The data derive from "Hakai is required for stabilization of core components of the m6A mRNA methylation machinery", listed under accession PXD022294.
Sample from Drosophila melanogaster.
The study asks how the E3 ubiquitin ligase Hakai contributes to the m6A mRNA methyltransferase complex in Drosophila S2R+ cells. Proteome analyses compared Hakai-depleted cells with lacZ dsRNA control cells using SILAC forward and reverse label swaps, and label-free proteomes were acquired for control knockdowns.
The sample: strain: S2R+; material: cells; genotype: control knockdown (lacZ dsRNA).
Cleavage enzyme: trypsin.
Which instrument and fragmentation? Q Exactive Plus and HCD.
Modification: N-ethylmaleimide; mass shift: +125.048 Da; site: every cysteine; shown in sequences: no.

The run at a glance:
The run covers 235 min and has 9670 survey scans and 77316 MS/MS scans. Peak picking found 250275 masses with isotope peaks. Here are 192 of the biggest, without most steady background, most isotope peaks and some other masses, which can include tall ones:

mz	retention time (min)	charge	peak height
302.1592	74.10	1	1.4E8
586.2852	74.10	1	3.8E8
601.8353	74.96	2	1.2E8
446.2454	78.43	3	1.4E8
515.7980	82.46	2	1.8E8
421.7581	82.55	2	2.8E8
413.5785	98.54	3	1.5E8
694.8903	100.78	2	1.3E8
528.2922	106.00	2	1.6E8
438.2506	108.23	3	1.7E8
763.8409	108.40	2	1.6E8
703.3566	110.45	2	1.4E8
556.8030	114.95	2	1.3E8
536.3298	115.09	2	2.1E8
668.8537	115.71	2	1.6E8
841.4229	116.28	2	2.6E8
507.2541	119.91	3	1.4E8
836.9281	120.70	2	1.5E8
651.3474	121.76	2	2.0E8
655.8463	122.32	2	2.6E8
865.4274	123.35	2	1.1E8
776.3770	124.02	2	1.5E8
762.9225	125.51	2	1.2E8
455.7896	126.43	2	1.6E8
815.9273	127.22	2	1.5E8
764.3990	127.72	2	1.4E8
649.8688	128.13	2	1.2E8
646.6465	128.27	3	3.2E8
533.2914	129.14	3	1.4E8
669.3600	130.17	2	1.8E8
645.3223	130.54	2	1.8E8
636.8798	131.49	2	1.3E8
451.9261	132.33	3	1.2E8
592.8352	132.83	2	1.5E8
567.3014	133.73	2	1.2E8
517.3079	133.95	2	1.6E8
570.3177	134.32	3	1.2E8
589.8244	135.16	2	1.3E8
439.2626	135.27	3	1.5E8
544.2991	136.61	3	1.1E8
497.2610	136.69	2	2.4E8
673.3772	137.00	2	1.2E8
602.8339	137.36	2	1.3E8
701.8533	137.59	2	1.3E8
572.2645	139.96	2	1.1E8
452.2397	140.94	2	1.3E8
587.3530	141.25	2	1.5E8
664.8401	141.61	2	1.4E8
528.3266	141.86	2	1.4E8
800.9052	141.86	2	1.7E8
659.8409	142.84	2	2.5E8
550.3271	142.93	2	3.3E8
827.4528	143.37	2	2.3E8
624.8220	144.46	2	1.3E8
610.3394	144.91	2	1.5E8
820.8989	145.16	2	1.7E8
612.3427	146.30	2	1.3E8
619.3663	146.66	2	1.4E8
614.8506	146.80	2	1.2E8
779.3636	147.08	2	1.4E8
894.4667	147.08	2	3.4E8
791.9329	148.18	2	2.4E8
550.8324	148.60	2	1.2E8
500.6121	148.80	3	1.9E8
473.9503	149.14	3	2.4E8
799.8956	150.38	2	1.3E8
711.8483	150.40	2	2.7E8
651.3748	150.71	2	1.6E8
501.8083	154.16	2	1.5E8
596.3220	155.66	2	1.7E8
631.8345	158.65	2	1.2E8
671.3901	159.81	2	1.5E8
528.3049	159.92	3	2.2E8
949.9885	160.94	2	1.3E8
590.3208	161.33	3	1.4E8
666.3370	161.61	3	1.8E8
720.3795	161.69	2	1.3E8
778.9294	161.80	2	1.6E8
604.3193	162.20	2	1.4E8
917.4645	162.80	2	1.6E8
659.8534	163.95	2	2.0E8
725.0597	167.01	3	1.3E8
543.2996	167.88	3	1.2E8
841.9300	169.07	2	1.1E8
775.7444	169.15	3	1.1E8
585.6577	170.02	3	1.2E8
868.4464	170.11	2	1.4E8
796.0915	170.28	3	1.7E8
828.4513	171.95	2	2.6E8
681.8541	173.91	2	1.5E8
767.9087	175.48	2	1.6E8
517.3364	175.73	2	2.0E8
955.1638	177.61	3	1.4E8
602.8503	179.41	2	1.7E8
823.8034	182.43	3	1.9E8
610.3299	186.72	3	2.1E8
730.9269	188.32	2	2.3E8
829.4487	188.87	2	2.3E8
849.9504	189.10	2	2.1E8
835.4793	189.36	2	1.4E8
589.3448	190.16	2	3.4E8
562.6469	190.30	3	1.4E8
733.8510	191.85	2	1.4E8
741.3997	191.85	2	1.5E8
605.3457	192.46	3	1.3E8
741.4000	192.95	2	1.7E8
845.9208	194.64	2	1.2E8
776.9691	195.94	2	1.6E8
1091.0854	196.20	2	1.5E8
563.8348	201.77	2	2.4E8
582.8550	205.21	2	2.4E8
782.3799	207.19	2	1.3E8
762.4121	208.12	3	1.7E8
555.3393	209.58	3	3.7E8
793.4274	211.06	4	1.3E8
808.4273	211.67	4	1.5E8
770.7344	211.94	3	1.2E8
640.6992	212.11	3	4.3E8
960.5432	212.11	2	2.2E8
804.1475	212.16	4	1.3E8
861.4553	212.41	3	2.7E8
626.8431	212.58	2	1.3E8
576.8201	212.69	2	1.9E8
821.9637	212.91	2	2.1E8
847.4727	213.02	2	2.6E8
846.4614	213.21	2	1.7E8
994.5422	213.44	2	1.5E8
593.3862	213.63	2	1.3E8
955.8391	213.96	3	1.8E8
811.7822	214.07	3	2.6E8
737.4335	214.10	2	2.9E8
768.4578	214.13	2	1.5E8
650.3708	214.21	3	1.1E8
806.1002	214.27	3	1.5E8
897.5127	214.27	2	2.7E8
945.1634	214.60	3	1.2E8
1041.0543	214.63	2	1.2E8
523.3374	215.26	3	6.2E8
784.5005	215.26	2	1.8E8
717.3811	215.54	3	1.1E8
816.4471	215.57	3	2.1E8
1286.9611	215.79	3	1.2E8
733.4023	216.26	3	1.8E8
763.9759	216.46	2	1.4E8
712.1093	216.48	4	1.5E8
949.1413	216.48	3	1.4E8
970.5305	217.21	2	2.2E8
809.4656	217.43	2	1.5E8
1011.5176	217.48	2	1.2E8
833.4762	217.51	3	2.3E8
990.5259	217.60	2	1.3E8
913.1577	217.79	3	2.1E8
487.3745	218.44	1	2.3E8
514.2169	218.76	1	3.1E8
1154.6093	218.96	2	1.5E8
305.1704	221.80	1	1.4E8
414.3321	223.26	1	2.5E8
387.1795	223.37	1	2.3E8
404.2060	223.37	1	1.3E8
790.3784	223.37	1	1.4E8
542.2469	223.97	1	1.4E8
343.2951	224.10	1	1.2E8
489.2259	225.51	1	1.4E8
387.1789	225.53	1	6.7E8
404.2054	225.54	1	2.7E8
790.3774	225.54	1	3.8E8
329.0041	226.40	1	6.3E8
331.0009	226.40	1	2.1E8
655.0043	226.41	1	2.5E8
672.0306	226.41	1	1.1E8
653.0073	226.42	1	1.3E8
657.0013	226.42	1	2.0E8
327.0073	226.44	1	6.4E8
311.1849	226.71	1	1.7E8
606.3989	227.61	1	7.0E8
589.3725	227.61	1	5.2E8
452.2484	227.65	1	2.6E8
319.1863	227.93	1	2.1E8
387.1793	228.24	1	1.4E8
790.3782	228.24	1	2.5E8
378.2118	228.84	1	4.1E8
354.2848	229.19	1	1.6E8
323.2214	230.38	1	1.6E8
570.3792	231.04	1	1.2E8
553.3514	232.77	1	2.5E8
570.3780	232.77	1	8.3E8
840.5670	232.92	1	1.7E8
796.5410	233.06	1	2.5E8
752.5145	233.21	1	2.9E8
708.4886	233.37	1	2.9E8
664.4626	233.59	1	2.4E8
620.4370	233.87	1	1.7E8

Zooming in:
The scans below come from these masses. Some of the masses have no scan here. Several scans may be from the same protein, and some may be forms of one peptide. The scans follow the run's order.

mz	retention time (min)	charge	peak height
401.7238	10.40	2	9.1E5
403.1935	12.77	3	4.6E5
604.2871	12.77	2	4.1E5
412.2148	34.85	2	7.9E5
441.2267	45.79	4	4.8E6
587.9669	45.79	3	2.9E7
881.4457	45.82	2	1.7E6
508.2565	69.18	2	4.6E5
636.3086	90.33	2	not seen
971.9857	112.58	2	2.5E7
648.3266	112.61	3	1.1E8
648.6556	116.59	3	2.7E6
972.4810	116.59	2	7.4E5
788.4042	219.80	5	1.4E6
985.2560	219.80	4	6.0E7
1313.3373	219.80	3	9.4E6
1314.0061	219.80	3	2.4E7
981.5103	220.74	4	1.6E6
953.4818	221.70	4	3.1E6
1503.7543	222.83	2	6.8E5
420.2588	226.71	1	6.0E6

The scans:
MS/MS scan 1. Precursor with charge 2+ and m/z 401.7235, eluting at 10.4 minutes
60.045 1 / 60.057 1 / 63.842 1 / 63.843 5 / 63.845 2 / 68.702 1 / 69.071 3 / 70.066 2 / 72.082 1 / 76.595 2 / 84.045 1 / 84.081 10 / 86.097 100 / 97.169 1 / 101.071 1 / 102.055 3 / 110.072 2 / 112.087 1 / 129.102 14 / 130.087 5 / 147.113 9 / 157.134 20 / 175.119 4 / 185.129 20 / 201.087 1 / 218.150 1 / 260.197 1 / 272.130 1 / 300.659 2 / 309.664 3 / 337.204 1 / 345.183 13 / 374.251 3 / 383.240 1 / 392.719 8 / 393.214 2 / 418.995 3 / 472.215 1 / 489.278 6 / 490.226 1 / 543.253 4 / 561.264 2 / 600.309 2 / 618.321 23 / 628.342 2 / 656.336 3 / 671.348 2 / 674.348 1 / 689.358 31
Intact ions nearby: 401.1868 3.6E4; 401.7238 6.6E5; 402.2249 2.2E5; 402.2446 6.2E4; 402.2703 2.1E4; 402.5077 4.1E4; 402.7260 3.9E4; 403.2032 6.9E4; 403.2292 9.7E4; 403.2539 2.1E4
Peptide call: IAEDRAK (0.99)
From: Staphylococcal nuclease domain-containing protein 1 (Tudor-SN, Q9W0S7)
Fragment matches: imm E-H2O = 84.05, imm K-NH3 = 84.08, imm L/I = 86.10, imm E = 102.06, imm R-NH3 = 112.09, y1-H2O = 129.10, y1-NH3 = 130.09, y1 = 147.11, a2 = 157.13, b2 = 185.13, internal AE = 201.09, y2 = 218.15, y5-H2O++ = 300.66, y5++ = 309.66, y6++ = 345.18, y3 = 374.25, parent-H2O++ = 392.72, parent-NH3++ = 393.21, internal AEDR = 472.22, y4 = 489.28, y5-H2O = 600.31, y5 = 618.32, a6 = 628.34, b6 = 656.34, y6-H2O = 671.35, y6 = 689.36

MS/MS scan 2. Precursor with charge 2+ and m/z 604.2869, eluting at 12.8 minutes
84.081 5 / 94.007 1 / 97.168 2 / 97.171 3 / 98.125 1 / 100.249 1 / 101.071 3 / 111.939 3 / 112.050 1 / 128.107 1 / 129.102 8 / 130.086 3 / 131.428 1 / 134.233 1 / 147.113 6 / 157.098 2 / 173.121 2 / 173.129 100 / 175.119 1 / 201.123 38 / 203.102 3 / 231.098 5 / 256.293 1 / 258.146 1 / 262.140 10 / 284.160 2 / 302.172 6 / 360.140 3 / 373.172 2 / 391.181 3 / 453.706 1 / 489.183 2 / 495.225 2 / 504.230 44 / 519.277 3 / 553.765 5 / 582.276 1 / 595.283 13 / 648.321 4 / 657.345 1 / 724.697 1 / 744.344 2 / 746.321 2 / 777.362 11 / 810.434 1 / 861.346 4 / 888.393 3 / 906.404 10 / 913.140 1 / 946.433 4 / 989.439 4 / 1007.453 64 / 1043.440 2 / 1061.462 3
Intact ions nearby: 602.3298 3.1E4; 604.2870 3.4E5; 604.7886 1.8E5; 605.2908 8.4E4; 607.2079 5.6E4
Peptide call: TVTEEEKEDK (0.99)
From: Staphylococcal nuclease domain-containing protein 1 (Tudor-SN, Q9W0S7)
Fragment matches: imm K-NH3 = 84.08, y1-H2O = 129.10, y1-NH3 = 130.09, y1 = 147.11, a2 = 173.13, b2 = 201.12, internal TE-CO = 203.10, internal TE = 231.10, internal EK = 258.15, y2 = 262.14, b3-H2O = 284.16, b3 = 302.17, internal TEE = 360.14, y3-H2O = 373.17, y3 = 391.18, y7++ = 453.71, internal TEEE = 489.18, y8-H2O++ = 495.23, y8++ = 504.23, y4 = 519.28, y9++ = 553.77, parent-H2O++ = 595.28, y5 = 648.32, y6 = 777.36, y7-H2O = 888.39, y7 = 906.40, b8 = 946.43, y8-H2O = 989.44, y8 = 1007.45, b9 = 1061.46

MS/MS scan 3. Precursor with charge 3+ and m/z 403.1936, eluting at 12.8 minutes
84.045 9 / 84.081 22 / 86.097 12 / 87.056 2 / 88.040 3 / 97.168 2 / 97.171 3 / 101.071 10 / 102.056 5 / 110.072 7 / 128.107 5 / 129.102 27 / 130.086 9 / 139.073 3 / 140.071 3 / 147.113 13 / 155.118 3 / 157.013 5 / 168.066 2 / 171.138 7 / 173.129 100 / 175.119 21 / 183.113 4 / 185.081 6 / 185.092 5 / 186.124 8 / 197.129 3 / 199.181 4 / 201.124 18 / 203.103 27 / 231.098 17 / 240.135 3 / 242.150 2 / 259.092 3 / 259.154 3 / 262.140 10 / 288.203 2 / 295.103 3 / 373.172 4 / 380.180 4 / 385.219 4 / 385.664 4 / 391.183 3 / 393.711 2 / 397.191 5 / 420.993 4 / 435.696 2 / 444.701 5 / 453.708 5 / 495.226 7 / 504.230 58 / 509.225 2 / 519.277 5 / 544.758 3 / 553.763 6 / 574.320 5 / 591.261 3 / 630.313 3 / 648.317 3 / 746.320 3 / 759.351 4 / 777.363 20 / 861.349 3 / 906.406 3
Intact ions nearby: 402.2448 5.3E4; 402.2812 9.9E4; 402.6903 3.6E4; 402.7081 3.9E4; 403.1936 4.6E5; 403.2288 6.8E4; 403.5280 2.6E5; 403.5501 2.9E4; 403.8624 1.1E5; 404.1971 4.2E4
The same neutral mass as scan 2, at another charge and at about the same time. Shared peaks include scan 2's y3, y4, y5, y6, y7, y7++, y8++ and y9++.
Peptide call: TVTEEEKEDK (0.99)
From: Staphylococcal nuclease domain-containing protein 1 (Tudor-SN, Q9W0S7)
Fragment matches: imm E-H2O = 84.05, imm K-NH3 = 84.08, imm D = 88.04, imm E = 102.06, y1-H2O = 129.10, y1-NH3 = 130.09, y1 = 147.11, a2 = 173.13, b2-H2O = 183.11, b2 = 201.12, internal TE-CO = 203.10, internal TE = 231.10, internal EE = 259.09, y2 = 262.14, y3-H2O = 373.17, y6-H2O++ = 380.18, y3 = 391.18, parent-H2O+++ = 397.19, y7-H2O++ = 444.70, y7++ = 453.71, y8-H2O++ = 495.23, y8++ = 504.23, y4 = 519.28, y9-H2O++ = 544.76, y9++ = 553.76, y5-H2O = 630.31, y5 = 648.32, y6-H2O = 759.35, y6 = 777.36, y7 = 906.41

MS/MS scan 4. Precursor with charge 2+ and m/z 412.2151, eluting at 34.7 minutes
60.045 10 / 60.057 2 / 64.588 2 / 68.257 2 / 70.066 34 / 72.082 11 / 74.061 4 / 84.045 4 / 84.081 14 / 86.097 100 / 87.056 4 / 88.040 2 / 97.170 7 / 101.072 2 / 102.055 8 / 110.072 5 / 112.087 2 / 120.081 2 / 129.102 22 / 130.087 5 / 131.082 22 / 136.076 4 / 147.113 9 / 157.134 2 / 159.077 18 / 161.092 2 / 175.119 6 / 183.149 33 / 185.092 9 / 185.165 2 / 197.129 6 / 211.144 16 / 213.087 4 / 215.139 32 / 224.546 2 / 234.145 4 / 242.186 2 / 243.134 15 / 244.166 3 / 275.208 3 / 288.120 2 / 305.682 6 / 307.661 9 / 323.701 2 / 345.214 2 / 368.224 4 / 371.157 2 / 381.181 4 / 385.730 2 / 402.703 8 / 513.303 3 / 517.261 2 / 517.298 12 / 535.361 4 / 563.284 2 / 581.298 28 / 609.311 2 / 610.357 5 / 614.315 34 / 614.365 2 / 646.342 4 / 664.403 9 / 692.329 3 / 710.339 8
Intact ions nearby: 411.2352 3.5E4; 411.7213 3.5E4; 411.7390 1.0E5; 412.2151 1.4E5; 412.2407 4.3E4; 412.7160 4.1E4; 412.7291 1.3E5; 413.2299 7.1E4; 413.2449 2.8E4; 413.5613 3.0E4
Peptide call: LESLM(+15.99)SK (0.99)
From: Staphylococcal nuclease domain-containing protein 1 (Tudor-SN, Q9W0S7)
Fragment matches: imm S = 60.05, imm E-H2O = 84.05, imm K-NH3 = 84.08, imm L/I = 86.10, imm E = 102.06, y1-H2O = 129.10, y1-NH3 = 130.09, y1 = 147.11, a2 = 215.14, y2 = 234.15, b2 = 243.13, y3 = 381.18, y5-CH4SO = 517.30, y5-H2O = 563.28, y5 = 581.30, y6-CH4SO = 646.34, y6-H2O = 692.33, y6 = 710.34

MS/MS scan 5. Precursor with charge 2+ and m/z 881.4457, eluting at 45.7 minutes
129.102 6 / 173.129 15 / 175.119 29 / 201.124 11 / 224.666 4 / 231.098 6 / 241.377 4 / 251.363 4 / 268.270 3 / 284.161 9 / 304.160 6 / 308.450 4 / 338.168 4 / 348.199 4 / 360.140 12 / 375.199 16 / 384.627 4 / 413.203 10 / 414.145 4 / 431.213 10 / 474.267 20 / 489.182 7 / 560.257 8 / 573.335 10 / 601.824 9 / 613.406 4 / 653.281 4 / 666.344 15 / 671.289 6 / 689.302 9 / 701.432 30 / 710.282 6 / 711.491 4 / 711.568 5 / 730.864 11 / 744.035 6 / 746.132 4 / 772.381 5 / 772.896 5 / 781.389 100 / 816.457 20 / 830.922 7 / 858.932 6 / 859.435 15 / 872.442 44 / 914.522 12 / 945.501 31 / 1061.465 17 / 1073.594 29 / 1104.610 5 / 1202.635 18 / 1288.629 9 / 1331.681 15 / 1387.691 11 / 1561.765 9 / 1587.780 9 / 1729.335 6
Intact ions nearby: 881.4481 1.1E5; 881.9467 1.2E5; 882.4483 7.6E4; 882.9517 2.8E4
Relative to scan 2, the neutral mass is about 554.32 Da heavier. Shared peaks include scan 2's b2 and b9. Moved by the same mass: that scan's y1 to 701.43 (y6 here), y2 to 816.46 (y7 here), y3 to 945.50 (y8 here), y4 to 1073.59 (y9 here), y5 to 1202.64 (y10 here).
Peptide call: TVTEEEKEDKVVAER (0.99)
From: Staphylococcal nuclease domain-containing protein 1 (Tudor-SN, Q9W0S7)
Fragment matches: a2 = 173.13, y1 = 175.12, b2 = 201.12, internal TE = 231.10, b3-H2O = 284.16, y2 = 304.16, internal TEE = 360.14, y3 = 375.20, b4-H2O = 413.20, b4 = 431.21, y4 = 474.27, internal TEEE = 489.18, b5 = 560.26, y5 = 573.34, y10++ = 601.82, y11++ = 666.34, b6-H2O = 671.29, b6 = 689.30, y6 = 701.43, y12++ = 730.86, y13-H2O++ = 772.38, y13++ = 781.39, y7 = 816.46, y14++ = 830.92, parent-H2O++ = 872.44, y8 = 945.50, b9 = 1061.47, y9 = 1073.59, y10 = 1202.64, b11 = 1288.63, y11 = 1331.68, b12 = 1387.69, y13 = 1561.77, b14 = 1587.78

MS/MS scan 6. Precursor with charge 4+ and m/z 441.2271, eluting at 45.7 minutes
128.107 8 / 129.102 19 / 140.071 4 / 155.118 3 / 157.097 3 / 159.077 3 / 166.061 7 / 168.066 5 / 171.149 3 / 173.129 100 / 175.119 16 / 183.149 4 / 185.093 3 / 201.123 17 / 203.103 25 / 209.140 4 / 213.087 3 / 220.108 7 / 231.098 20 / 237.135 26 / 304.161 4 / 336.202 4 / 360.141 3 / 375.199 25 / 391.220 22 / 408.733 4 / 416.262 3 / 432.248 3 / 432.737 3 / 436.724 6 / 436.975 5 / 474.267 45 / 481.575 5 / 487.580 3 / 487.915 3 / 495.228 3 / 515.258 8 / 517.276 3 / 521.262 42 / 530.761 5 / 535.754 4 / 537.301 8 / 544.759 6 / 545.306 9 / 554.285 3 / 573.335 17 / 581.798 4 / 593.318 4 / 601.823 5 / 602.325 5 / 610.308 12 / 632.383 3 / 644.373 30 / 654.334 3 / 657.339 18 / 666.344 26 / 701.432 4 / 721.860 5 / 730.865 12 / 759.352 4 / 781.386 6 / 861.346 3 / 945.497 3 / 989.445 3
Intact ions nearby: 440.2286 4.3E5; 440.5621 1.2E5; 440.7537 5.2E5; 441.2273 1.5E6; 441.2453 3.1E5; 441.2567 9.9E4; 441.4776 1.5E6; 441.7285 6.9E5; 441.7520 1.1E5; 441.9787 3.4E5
Same neutral mass as scan 5, in a different charge state and at about the same time. Recurring here: that scan's y4, y5, y6, y8, y10++, y11++, y12++ and y13++.
Peptide call: TVTEEEKEDKVVAER (0.99)
From: Staphylococcal nuclease domain-containing protein 1 (Tudor-SN, Q9W0S7)
Fragment matches: a2 = 173.13, y1 = 175.12, b2 = 201.12, internal TE-CO = 203.10, internal TE-H2O = 213.09, internal TE = 231.10, y2 = 304.16, internal TEE = 360.14, y3 = 375.20, y7++ = 408.73, parent-H2O++++ = 436.72, parent-NH3++++ = 436.98, y4 = 474.27, y12+++ = 487.58, y12+++ M+1 = 487.92, y13+++ = 521.26, y9++ = 537.30, y14+++ = 554.29, y5 = 573.34, y10++ = 601.82, y10++ M+1 = 602.33, y11-H2O++ = 657.34, y11++ = 666.34, y6 = 701.43, y12-H2O++ = 721.86, y12++ = 730.87, y13++ = 781.39, y8 = 945.50

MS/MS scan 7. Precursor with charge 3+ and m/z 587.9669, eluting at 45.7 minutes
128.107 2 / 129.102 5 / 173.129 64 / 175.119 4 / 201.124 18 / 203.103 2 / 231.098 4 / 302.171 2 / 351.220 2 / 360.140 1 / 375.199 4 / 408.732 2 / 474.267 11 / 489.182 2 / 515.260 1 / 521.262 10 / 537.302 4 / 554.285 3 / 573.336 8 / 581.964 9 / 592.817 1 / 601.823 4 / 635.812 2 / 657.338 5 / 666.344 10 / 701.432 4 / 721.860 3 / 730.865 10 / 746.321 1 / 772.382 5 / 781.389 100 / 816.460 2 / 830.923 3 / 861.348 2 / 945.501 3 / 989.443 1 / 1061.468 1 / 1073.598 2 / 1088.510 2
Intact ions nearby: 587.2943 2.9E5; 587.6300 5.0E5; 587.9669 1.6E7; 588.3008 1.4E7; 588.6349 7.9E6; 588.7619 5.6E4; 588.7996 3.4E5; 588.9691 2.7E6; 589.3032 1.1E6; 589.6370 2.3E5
Same neutral mass as scan 6, in a different charge state and at about the same time. Recurring here: scan 6's y8, y9++, y10++, y11++, y12++, y13++, y13+++ and y14+++.
Peptide call: TVTEEEKEDKVVAER (0.99)
From: Staphylococcal nuclease domain-containing protein 1 (Tudor-SN, Q9W0S7)
Fragment matches: a2 = 173.13, y1 = 175.12, b2 = 201.12, internal TE-CO = 203.10, internal TE = 231.10, b3 = 302.17, y6++ = 351.22, internal TEE = 360.14, y3 = 375.20, y7++ = 408.73, y4 = 474.27, internal TEEE = 489.18, y13+++ = 521.26, y9++ = 537.30, y14+++ = 554.29, y5 = 573.34, parent-H2O+++ = 581.96, y10-H2O++ = 592.82, y10++ = 601.82, b11-H2O++ = 635.81, y11-H2O++ = 657.34, y11++ = 666.34, y6 = 701.43, y12-H2O++ = 721.86, y12++ = 730.87, y13-H2O++ = 772.38, y13++ = 781.39, y7 = 816.46, y14++ = 830.92, y8 = 945.50, b9 = 1061.47, y9 = 1073.60

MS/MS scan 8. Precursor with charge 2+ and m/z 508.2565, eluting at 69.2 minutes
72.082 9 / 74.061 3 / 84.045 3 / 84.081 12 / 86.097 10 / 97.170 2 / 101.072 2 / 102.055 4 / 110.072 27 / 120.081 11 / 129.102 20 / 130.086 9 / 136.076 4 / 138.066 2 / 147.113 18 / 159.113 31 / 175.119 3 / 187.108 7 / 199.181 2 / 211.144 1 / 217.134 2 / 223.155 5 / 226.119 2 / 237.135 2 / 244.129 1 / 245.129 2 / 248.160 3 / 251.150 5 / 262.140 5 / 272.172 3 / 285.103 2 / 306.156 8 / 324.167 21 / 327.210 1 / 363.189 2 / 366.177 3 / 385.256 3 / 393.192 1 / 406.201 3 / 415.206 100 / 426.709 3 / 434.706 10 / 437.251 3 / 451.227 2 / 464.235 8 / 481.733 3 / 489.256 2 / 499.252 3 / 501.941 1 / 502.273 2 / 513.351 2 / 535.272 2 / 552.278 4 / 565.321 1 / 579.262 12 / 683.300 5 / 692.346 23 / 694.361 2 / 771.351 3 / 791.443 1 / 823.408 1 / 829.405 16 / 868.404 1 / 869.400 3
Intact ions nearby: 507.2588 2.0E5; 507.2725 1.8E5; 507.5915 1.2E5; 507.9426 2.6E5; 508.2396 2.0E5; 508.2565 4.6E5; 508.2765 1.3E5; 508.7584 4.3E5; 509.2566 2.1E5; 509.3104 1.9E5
Peptide call: SVHIDTTDK (0.99)
From: Staphylococcal nuclease domain-containing protein 1 (Tudor-SN, Q9W0S7)
Fragment matches: imm V = 72.08, imm T = 74.06, imm K-NH3 = 84.08, imm L/I = 86.10, imm H = 110.07, y1-H2O = 129.10, y1-NH3 = 130.09, y1 = 147.11, a2 = 159.11, b2 = 187.11, internal HI-CO = 223.16, internal VH = 237.14, y2-H2O = 244.13, internal HI = 251.15, y2 = 262.14, b3-H2O = 306.16, b3 = 324.17, y3 = 363.19, internal HID = 366.18, y7-H2O++ = 406.20, y7++ = 415.21, b4 = 437.25, y4 = 464.24, parent-H2O++ = 499.25, b5 = 552.28, y5 = 579.26, y6 = 692.35, y7 = 829.41, b8 = 869.40

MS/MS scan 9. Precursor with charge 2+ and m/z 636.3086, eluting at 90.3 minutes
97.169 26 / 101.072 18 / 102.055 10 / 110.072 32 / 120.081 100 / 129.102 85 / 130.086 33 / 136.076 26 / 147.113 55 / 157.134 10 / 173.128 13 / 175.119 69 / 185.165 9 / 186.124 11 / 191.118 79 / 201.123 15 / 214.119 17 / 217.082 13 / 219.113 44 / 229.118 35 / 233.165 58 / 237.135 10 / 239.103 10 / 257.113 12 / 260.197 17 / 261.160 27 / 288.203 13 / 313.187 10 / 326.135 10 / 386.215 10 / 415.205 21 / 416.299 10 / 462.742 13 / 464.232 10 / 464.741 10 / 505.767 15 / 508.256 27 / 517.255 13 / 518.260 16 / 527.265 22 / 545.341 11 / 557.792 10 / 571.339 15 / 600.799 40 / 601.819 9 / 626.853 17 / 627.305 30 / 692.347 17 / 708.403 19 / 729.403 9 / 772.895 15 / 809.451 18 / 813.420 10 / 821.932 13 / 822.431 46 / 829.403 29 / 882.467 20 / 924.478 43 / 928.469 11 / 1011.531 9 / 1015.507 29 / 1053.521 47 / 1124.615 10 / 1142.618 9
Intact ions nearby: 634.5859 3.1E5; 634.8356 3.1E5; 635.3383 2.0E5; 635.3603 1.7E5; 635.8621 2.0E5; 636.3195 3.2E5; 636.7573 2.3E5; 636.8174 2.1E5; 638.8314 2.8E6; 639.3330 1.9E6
Compared with scan 8, this peptide measures about 256.10 Da heavier. The peaks in common include scan 8's y1, y4, y6, y7 and y7++.
Peptide call: (+42.01)-DVSVHIDTTDK (0.70)
From: Staphylococcal nuclease domain-containing protein 1 (Tudor-SN, Q9W0S7), if the peptide is right
Fragment matches: imm H = 110.07, y1-H2O = 129.10, y1-NH3 = 130.09, y1 = 147.11, a2 = 229.12, b2-H2O = 239.10, b2 = 257.11, b3-H2O = 326.14, y7++ = 415.21, y4 = 464.23, y8++ = 464.74, y9++ = 508.26, y10++ = 557.79, parent-H2O++ = 627.31, y6 = 692.35, y7 = 829.40, y8 = 928.47, y9 = 1015.51

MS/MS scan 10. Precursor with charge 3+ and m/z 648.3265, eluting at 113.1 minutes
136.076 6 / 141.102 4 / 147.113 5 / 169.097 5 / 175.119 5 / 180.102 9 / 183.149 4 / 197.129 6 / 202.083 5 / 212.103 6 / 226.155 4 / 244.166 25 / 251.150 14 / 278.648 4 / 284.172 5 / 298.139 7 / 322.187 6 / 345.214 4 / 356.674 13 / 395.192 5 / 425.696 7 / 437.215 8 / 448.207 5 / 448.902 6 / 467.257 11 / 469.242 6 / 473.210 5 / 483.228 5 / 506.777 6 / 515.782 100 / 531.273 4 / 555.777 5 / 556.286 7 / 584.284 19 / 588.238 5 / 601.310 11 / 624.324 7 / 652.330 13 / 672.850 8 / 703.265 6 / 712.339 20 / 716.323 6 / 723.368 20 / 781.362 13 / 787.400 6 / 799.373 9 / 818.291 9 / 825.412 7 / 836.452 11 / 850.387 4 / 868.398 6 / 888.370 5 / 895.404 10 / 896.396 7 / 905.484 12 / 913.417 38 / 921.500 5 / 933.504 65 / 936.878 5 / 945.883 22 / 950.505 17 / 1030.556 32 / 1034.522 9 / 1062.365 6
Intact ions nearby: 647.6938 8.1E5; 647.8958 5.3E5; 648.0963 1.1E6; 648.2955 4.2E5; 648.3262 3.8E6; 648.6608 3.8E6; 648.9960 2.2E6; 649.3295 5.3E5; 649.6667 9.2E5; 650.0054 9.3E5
Peptide call: LHADFQSNPPIAGSYTPK (0.99)
From: Staphylococcal nuclease domain-containing protein 1 (Tudor-SN, Q9W0S7)
Fragment matches: imm Y = 136.08, y1 = 147.11, internal SN = 202.08, internal NP = 212.10, y2-H2O = 226.16, y2 = 244.17, b2 = 251.15, b3 = 322.19, y3 = 345.21, b6++ = 356.67, b4 = 437.22, b8-H2O++ = 448.21, y9++ = 467.26, y10-H2O++ = 506.78, y10++ = 515.78, a5 = 556.29, b5 = 584.28, y6 = 652.33, b6 = 712.34, y7 = 723.37, b7-H2O = 781.36, b7 = 799.37, y8 = 836.45, b8-H2O = 895.40, b8-NH3 = 896.40, b8 = 913.42, y9 = 933.50, y10 = 1030.56

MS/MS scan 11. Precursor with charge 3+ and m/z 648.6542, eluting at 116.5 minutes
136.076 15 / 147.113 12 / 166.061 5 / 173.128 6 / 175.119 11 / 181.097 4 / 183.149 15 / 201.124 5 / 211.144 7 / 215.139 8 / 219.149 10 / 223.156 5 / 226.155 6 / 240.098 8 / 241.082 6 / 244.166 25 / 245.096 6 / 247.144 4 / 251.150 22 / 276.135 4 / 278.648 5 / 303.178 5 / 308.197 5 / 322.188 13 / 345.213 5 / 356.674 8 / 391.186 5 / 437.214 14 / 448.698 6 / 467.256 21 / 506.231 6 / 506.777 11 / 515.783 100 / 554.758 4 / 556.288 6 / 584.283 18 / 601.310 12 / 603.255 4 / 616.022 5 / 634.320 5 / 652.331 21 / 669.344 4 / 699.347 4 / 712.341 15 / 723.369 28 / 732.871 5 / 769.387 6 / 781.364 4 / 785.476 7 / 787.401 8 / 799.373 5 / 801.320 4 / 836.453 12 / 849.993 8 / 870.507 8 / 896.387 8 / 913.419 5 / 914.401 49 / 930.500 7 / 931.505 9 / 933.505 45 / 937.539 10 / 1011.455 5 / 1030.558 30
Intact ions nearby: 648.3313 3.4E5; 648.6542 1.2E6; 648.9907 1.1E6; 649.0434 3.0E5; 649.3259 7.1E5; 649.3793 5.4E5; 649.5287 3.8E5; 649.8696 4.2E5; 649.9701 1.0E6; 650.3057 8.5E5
Compared with scan 10, the neutral mass is about 0.98 Da heavier. Shared peaks include that scan's y3, y6, y7, y8, y9, y9++, y10 and y10++. Moved by the same mass: that scan's b8 to 914.40.
Peptide call: LHADFQSN(+0.98)PPIAGSYTPK (0.99)
From: Staphylococcal nuclease domain-containing protein 1 (Tudor-SN, Q9W0S7)
Fragment matches: imm Y = 136.08, y1 = 147.11, internal PI-CO = 183.15, internal PI = 211.14, a2 = 223.16, y2-H2O = 226.16, y2 = 244.17, b2 = 251.15, internal FQ = 276.14, internal PPI = 308.20, b3 = 322.19, y3 = 345.21, b6++ = 356.67, b7-H2O++ = 391.19, b4 = 437.21, b8-H2O++ = 448.70, y9++ = 467.26, b9++ = 506.23, y10-H2O++ = 506.78, y10++ = 515.78, b10++ = 554.76, a5 = 556.29, b5 = 584.28, y6-H2O = 634.32, y6 = 652.33, b6 = 712.34, y7 = 723.37, b7-H2O = 781.36, b7 = 799.37, y8 = 836.45, b8-H2O = 896.39, b8 = 914.40, y9 = 933.51, b9 = 1011.46, y10 = 1030.56

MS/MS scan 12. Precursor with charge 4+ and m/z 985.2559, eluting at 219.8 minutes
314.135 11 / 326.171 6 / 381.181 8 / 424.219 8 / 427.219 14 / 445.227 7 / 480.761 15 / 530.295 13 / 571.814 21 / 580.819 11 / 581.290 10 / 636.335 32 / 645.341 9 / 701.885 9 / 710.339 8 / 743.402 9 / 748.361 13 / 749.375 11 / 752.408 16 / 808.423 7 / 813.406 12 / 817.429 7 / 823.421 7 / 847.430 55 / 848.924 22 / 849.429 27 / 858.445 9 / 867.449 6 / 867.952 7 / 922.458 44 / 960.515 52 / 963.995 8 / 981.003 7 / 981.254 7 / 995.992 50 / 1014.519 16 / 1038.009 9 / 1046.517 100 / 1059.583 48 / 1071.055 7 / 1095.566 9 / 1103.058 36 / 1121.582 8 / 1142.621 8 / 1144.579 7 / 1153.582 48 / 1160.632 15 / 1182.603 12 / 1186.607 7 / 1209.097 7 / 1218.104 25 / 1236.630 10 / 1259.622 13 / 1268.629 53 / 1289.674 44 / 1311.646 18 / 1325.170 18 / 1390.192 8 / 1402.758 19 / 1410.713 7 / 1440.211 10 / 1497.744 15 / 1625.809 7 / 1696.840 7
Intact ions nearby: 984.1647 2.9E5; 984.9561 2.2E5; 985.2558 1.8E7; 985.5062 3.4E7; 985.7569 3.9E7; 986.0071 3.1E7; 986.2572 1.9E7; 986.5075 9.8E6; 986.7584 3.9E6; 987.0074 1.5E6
Against scan 4, this peptide measures about 3114.58 Da heavier. The peaks in common include that scan's y3, y5 and y6.
Peptide call: KVNYENVIVTEITETLTFFAQSVESGSKLESLM(+15.99)SK (0.99)
From: Staphylococcal nuclease domain-containing protein 1 (Tudor-SN, Q9W0S7)
Fragment matches: y3 = 381.18, b7++ = 424.22, internal TEIT = 445.23, b8++ = 480.76, b9++ = 530.30, b10-H2O++ = 571.81, b10++ = 580.82, y5 = 581.29, b11-H2O++ = 636.34, b11++ = 645.34, b12++ = 701.89, y6 = 710.34, b13-H2O++ = 743.40, b6 = 748.36, y14++ = 749.38, b13++ = 752.41, y15++ = 813.41, y7 = 823.42, b7 = 847.43, y16++ = 848.92, y16++ M+1 = 849.43, b15-H2O++ = 858.45, b15++ = 867.45, b15++ M+1 = 867.95, y17++ = 922.46, b8 = 960.52, y18-CH4SO++ = 964.00, parent-NH3++++ = 981.00, parent-NH3++++ M+1 = 981.25, y18++ = 995.99, y19-CH4SO++ = 1014.52, y19-NH3++ = 1038.01, y19++ = 1046.52, b9 = 1059.58, y20-CH4SO++ = 1071.06, y10 = 1095.57, y20++ = 1103.06, b19++ = 1121.58, b10-H2O = 1142.62, y21-H2O++ = 1144.58, y21++ = 1153.58, b10 = 1160.63, y11 = 1182.60, b32+++ = 1186.61, y22-H2O++ = 1209.10, y22++ = 1218.10, y23-CH4SO++ = 1236.63, y23-H2O++ = 1259.62, y23++ = 1268.63, b11 = 1289.67, y12 = 1311.65, y24++ = 1325.17, b12 = 1402.76, y13 = 1410.71, y26++ = 1440.21, y14 = 1497.74, y15 = 1625.81, y16 = 1696.84

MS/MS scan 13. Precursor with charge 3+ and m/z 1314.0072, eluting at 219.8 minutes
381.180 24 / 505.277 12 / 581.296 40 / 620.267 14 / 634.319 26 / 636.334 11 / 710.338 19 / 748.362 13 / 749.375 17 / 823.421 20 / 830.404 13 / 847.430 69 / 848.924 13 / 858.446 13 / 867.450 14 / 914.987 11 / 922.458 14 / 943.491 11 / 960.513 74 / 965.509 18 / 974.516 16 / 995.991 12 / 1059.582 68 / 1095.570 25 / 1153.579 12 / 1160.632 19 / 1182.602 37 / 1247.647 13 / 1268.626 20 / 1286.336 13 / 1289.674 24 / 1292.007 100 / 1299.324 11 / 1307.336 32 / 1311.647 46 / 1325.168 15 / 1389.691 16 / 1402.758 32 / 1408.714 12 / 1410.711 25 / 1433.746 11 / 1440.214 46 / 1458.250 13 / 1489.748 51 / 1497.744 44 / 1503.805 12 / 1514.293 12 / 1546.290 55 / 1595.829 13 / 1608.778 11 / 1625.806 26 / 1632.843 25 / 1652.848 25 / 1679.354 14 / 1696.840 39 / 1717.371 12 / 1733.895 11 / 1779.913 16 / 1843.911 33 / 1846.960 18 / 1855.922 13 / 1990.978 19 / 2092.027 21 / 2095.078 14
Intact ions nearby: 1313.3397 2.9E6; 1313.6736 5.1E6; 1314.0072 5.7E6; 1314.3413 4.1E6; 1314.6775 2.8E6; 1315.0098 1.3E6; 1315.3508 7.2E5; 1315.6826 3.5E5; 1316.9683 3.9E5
Peptide call: KVNYENVIVTEITETLTFFAQSVESGSKLESLM(+15.99)SK picked at isotope +2 (0.99)
From: Staphylococcal nuclease domain-containing protein 1 (Tudor-SN, Q9W0S7)
Fragment matches: y3 = 381.18, b4 = 505.28, y5 = 581.30, b5 = 634.32, b11-H2O++ = 636.33, y6 = 710.34, b6 = 748.36, y14++ = 749.38, y7 = 823.42, b7-NH3 = 830.40, b7 = 847.43, y16++ = 848.92, b15-H2O++ = 858.45, b15++ = 867.45, b16-H2O++ = 914.99, y17++ = 922.46, b8-NH3 = 943.49, b8 = 960.51, b17-H2O++ = 965.51, b17++ = 974.52, y18++ = 995.99, b9 = 1059.58, y10 = 1095.57, y21++ = 1153.58, b10 = 1160.63, y11 = 1182.60, y12-CH4SO = 1247.65, y23++ = 1268.63, b11 = 1289.67, parent-CH4SO+++ = 1292.01, parent-H2O+++ = 1307.34, y12 = 1311.65, y24++ = 1325.17, y25++ = 1389.69, b12 = 1402.76, y13 = 1410.71, y14-CH4SO = 1433.75, y26++ = 1440.21, y27++ = 1489.75, y14 = 1497.74, b13 = 1503.81, y28-CH4SO++ = 1514.29, y28++ = 1546.29, y29++ = 1595.83, y15-NH3 = 1608.78, y15 = 1625.81, b14 = 1632.84, y30++ = 1652.85, b30++ = 1679.35, y16 = 1696.84, y31++ = 1717.37, b15 = 1733.90, y17-CH4SO = 1779.91, y17 = 1843.91, y33++ = 1855.92, y18 = 1990.98, y19 = 2092.03, b18 = 2095.08

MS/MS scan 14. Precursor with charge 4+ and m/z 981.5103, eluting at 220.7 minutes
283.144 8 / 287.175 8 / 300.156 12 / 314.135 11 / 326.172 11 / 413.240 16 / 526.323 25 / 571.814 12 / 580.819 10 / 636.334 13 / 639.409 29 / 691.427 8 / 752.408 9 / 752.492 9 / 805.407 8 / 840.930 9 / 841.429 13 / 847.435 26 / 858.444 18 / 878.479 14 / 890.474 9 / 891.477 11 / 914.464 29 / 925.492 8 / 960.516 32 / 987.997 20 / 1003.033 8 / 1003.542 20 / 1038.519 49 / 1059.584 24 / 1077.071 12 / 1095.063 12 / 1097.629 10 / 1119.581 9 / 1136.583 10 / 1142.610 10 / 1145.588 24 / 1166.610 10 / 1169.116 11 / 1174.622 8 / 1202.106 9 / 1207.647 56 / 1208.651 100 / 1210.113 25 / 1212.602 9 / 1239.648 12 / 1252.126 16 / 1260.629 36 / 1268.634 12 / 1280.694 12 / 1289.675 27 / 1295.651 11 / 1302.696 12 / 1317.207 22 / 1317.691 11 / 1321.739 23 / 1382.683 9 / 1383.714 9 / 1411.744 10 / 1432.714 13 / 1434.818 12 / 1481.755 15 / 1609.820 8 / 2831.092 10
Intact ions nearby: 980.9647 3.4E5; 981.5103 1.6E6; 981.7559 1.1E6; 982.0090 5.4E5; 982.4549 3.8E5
Peptide call: KVNYENVIVTEITETLTFFAQSVESGSKLESLMSK picked at isotope +1 (0.98)
From: Staphylococcal nuclease domain-containing protein 1 (Tudor-SN, Q9W0S7)
Fragment matches: b10-H2O++ = 571.81, b10++ = 580.82, b11-H2O++ = 636.33, b13++ = 752.41, y15++ = 805.41, y16++ = 840.93, y16++ M+1 = 841.43, b7 = 847.44, b15-H2O++ = 858.44, y17++ = 914.46, b8 = 960.52, y18++ = 988.00, y19++ = 1038.52, b9 = 1059.58, y20++ = 1095.06, y21-H2O++ = 1136.58, b10-H2O = 1142.61, y21++ = 1145.59, y11 = 1166.61, y22++ = 1210.11, y23-NH3++ = 1252.13, y23++ = 1260.63, b11 = 1289.68, y12 = 1295.65, y14 = 1481.76, y15 = 1609.82

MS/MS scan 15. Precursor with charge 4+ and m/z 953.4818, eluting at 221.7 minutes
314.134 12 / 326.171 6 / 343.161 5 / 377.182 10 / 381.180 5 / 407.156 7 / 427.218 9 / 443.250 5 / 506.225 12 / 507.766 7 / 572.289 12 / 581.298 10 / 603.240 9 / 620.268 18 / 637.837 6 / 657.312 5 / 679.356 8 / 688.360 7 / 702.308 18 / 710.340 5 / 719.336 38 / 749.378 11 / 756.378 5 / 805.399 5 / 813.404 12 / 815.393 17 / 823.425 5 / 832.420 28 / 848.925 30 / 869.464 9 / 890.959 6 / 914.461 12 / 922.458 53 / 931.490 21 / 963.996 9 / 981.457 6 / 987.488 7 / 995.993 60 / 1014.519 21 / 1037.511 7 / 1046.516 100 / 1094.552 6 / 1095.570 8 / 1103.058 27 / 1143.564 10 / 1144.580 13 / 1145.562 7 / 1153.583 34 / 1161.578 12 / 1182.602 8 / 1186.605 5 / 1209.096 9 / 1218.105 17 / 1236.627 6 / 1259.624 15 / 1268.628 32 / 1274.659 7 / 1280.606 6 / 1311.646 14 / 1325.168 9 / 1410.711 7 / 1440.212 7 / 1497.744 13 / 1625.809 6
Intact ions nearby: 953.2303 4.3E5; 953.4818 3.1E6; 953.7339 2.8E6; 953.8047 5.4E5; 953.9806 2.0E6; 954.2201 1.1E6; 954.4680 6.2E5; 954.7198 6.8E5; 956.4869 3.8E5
Peptide call: VNYENVIVTEITETLTFFAQSVESGSKLESLM(+15.99)SK picked at isotope +1 (0.99)
From: Staphylococcal nuclease domain-containing protein 1 (Tudor-SN, Q9W0S7)
Fragment matches: internal ENV = 343.16, b3 = 377.18, y3 = 381.18, internal NYE = 407.16, internal IVTE = 443.25, b4 = 506.23, y5 = 581.30, b5-NH3 = 603.24, b5 = 620.27, b6-NH3 = 702.31, y6 = 710.34, b6 = 719.34, y14++ = 749.38, y15++ = 813.40, b7-NH3 = 815.39, y7 = 823.43, b7 = 832.42, y16++ = 848.93, b8-NH3 = 914.46, y17++ = 922.46, b8 = 931.49, y18-CH4SO++ = 964.00, y18-NH3++ = 987.49, y18++ = 995.99, b9-H2O = 1014.52, y19-H2O++ = 1037.51, y19++ = 1046.52, y20-NH3++ = 1094.55, y10 = 1095.57, y20++ = 1103.06, b10-H2O = 1143.56, y21-H2O++ = 1144.58, y21++ = 1153.58, b10 = 1161.58, y11 = 1182.60, y22-H2O++ = 1209.10, y22++ = 1218.11, y23-CH4SO++ = 1236.63, y23-H2O++ = 1259.62, y23++ = 1268.63, b11 = 1274.66, y12 = 1311.65, y24++ = 1325.17, y13 = 1410.71, y26++ = 1440.21, y14 = 1497.74, y15 = 1625.81

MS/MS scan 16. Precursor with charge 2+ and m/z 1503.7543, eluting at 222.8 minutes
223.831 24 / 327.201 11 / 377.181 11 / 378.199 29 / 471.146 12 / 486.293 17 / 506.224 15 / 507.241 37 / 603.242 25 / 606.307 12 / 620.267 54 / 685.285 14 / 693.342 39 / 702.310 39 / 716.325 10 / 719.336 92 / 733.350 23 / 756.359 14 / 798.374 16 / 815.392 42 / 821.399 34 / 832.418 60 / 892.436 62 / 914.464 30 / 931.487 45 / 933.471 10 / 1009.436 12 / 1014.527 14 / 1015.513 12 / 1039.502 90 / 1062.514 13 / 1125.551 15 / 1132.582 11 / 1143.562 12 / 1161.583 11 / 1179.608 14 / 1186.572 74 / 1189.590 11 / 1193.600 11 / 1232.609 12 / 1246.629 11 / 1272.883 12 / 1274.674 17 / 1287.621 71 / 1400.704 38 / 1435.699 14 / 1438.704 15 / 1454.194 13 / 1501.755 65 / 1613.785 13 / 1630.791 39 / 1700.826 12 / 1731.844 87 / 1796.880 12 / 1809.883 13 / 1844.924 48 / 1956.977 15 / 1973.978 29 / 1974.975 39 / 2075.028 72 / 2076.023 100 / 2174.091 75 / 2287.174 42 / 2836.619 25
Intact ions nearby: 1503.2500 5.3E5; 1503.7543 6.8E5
Peptide call: VNYENVIVTEITETLTFFAQSVESGSK picked at isotope +1 (0.99)
From: Staphylococcal nuclease domain-containing protein 1 (Tudor-SN, Q9W0S7)
Fragment matches: internal NVI = 327.20, b3 = 377.18, y4 = 378.20, b4 = 506.22, y5 = 507.24, b5-NH3 = 603.24, y6 = 606.31, b5 = 620.27, y7 = 693.34, b6-NH3 = 702.31, b6 = 719.34, b7-NH3 = 815.39, y8 = 821.40, b7 = 832.42, y9 = 892.44, b8-NH3 = 914.46, b8 = 931.49, b9-H2O = 1014.53, b9-NH3 = 1015.51, y10 = 1039.50, b10-H2O = 1143.56, b10 = 1161.58, y11 = 1186.57, b11 = 1274.67, y12 = 1287.62, y13 = 1400.70, y14 = 1501.76, y15-NH3 = 1613.79, y15 = 1630.79, y16 = 1731.84, y17 = 1844.92, y18 = 1973.98, y18 M+1 = 1974.98, y19 = 2075.03, y19 M+1 = 2076.02, y20 = 2174.09, y21 = 2287.17

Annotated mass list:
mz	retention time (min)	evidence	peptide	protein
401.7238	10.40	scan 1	IAEDRAK	Tudor-SN
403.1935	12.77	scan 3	TVTEEEKEDK	Tudor-SN
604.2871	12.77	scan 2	TVTEEEKEDK	Tudor-SN
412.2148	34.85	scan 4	LESLM(+15.99)SK	Tudor-SN
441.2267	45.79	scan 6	TVTEEEKEDKVVAER	Tudor-SN
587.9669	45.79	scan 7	TVTEEEKEDKVVAER	Tudor-SN
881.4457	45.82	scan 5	TVTEEEKEDKVVAER	Tudor-SN
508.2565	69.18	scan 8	SVHIDTTDK	Tudor-SN
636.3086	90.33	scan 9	(+42.01)-DVSVHIDTTDK (uncertain)	Tudor-SN, if the peptide is right
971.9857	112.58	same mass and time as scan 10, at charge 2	LHADFQSNPPIAGSYTPK	Tudor-SN
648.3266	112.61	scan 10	LHADFQSNPPIAGSYTPK	Tudor-SN
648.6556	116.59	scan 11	LHADFQSN(+0.98)PPIAGSYTPK	Tudor-SN
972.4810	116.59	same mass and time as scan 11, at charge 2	LHADFQSN(+0.98)PPIAGSYTPK	Tudor-SN
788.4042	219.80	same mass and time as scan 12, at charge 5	KVNYENVIVTEITETLTFFAQSVESGSKLESLM(+15.99)SK	Tudor-SN
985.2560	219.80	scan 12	KVNYENVIVTEITETLTFFAQSVESGSKLESLM(+15.99)SK	Tudor-SN
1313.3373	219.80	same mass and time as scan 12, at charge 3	KVNYENVIVTEITETLTFFAQSVESGSKLESLM(+15.99)SK	Tudor-SN
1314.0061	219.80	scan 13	KVNYENVIVTEITETLTFFAQSVESGSKLESLM(+15.99)SK picked at isotope +2	Tudor-SN
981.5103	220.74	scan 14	KVNYENVIVTEITETLTFFAQSVESGSKLESLMSK picked at isotope +1	Tudor-SN
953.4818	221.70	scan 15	VNYENVIVTEITETLTFFAQSVESGSKLESLM(+15.99)SK picked at isotope +1	Tudor-SN
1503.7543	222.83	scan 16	VNYENVIVTEITETLTFFAQSVESGSK picked at isotope +1	Tudor-SN
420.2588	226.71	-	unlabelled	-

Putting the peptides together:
- Scans 1, 2, 3, 4, 5, 6, 7, 8, 10, 11, 12, 13, 14, 15 and 16: 9 peptides of Staphylococcal nuclease domain-containing protein 1 (Tudor-SN, Q9W0S7). These scans cover residues 607-615, 659-665 and 684-751 of its 926 residues. Scan 9 may belong here too.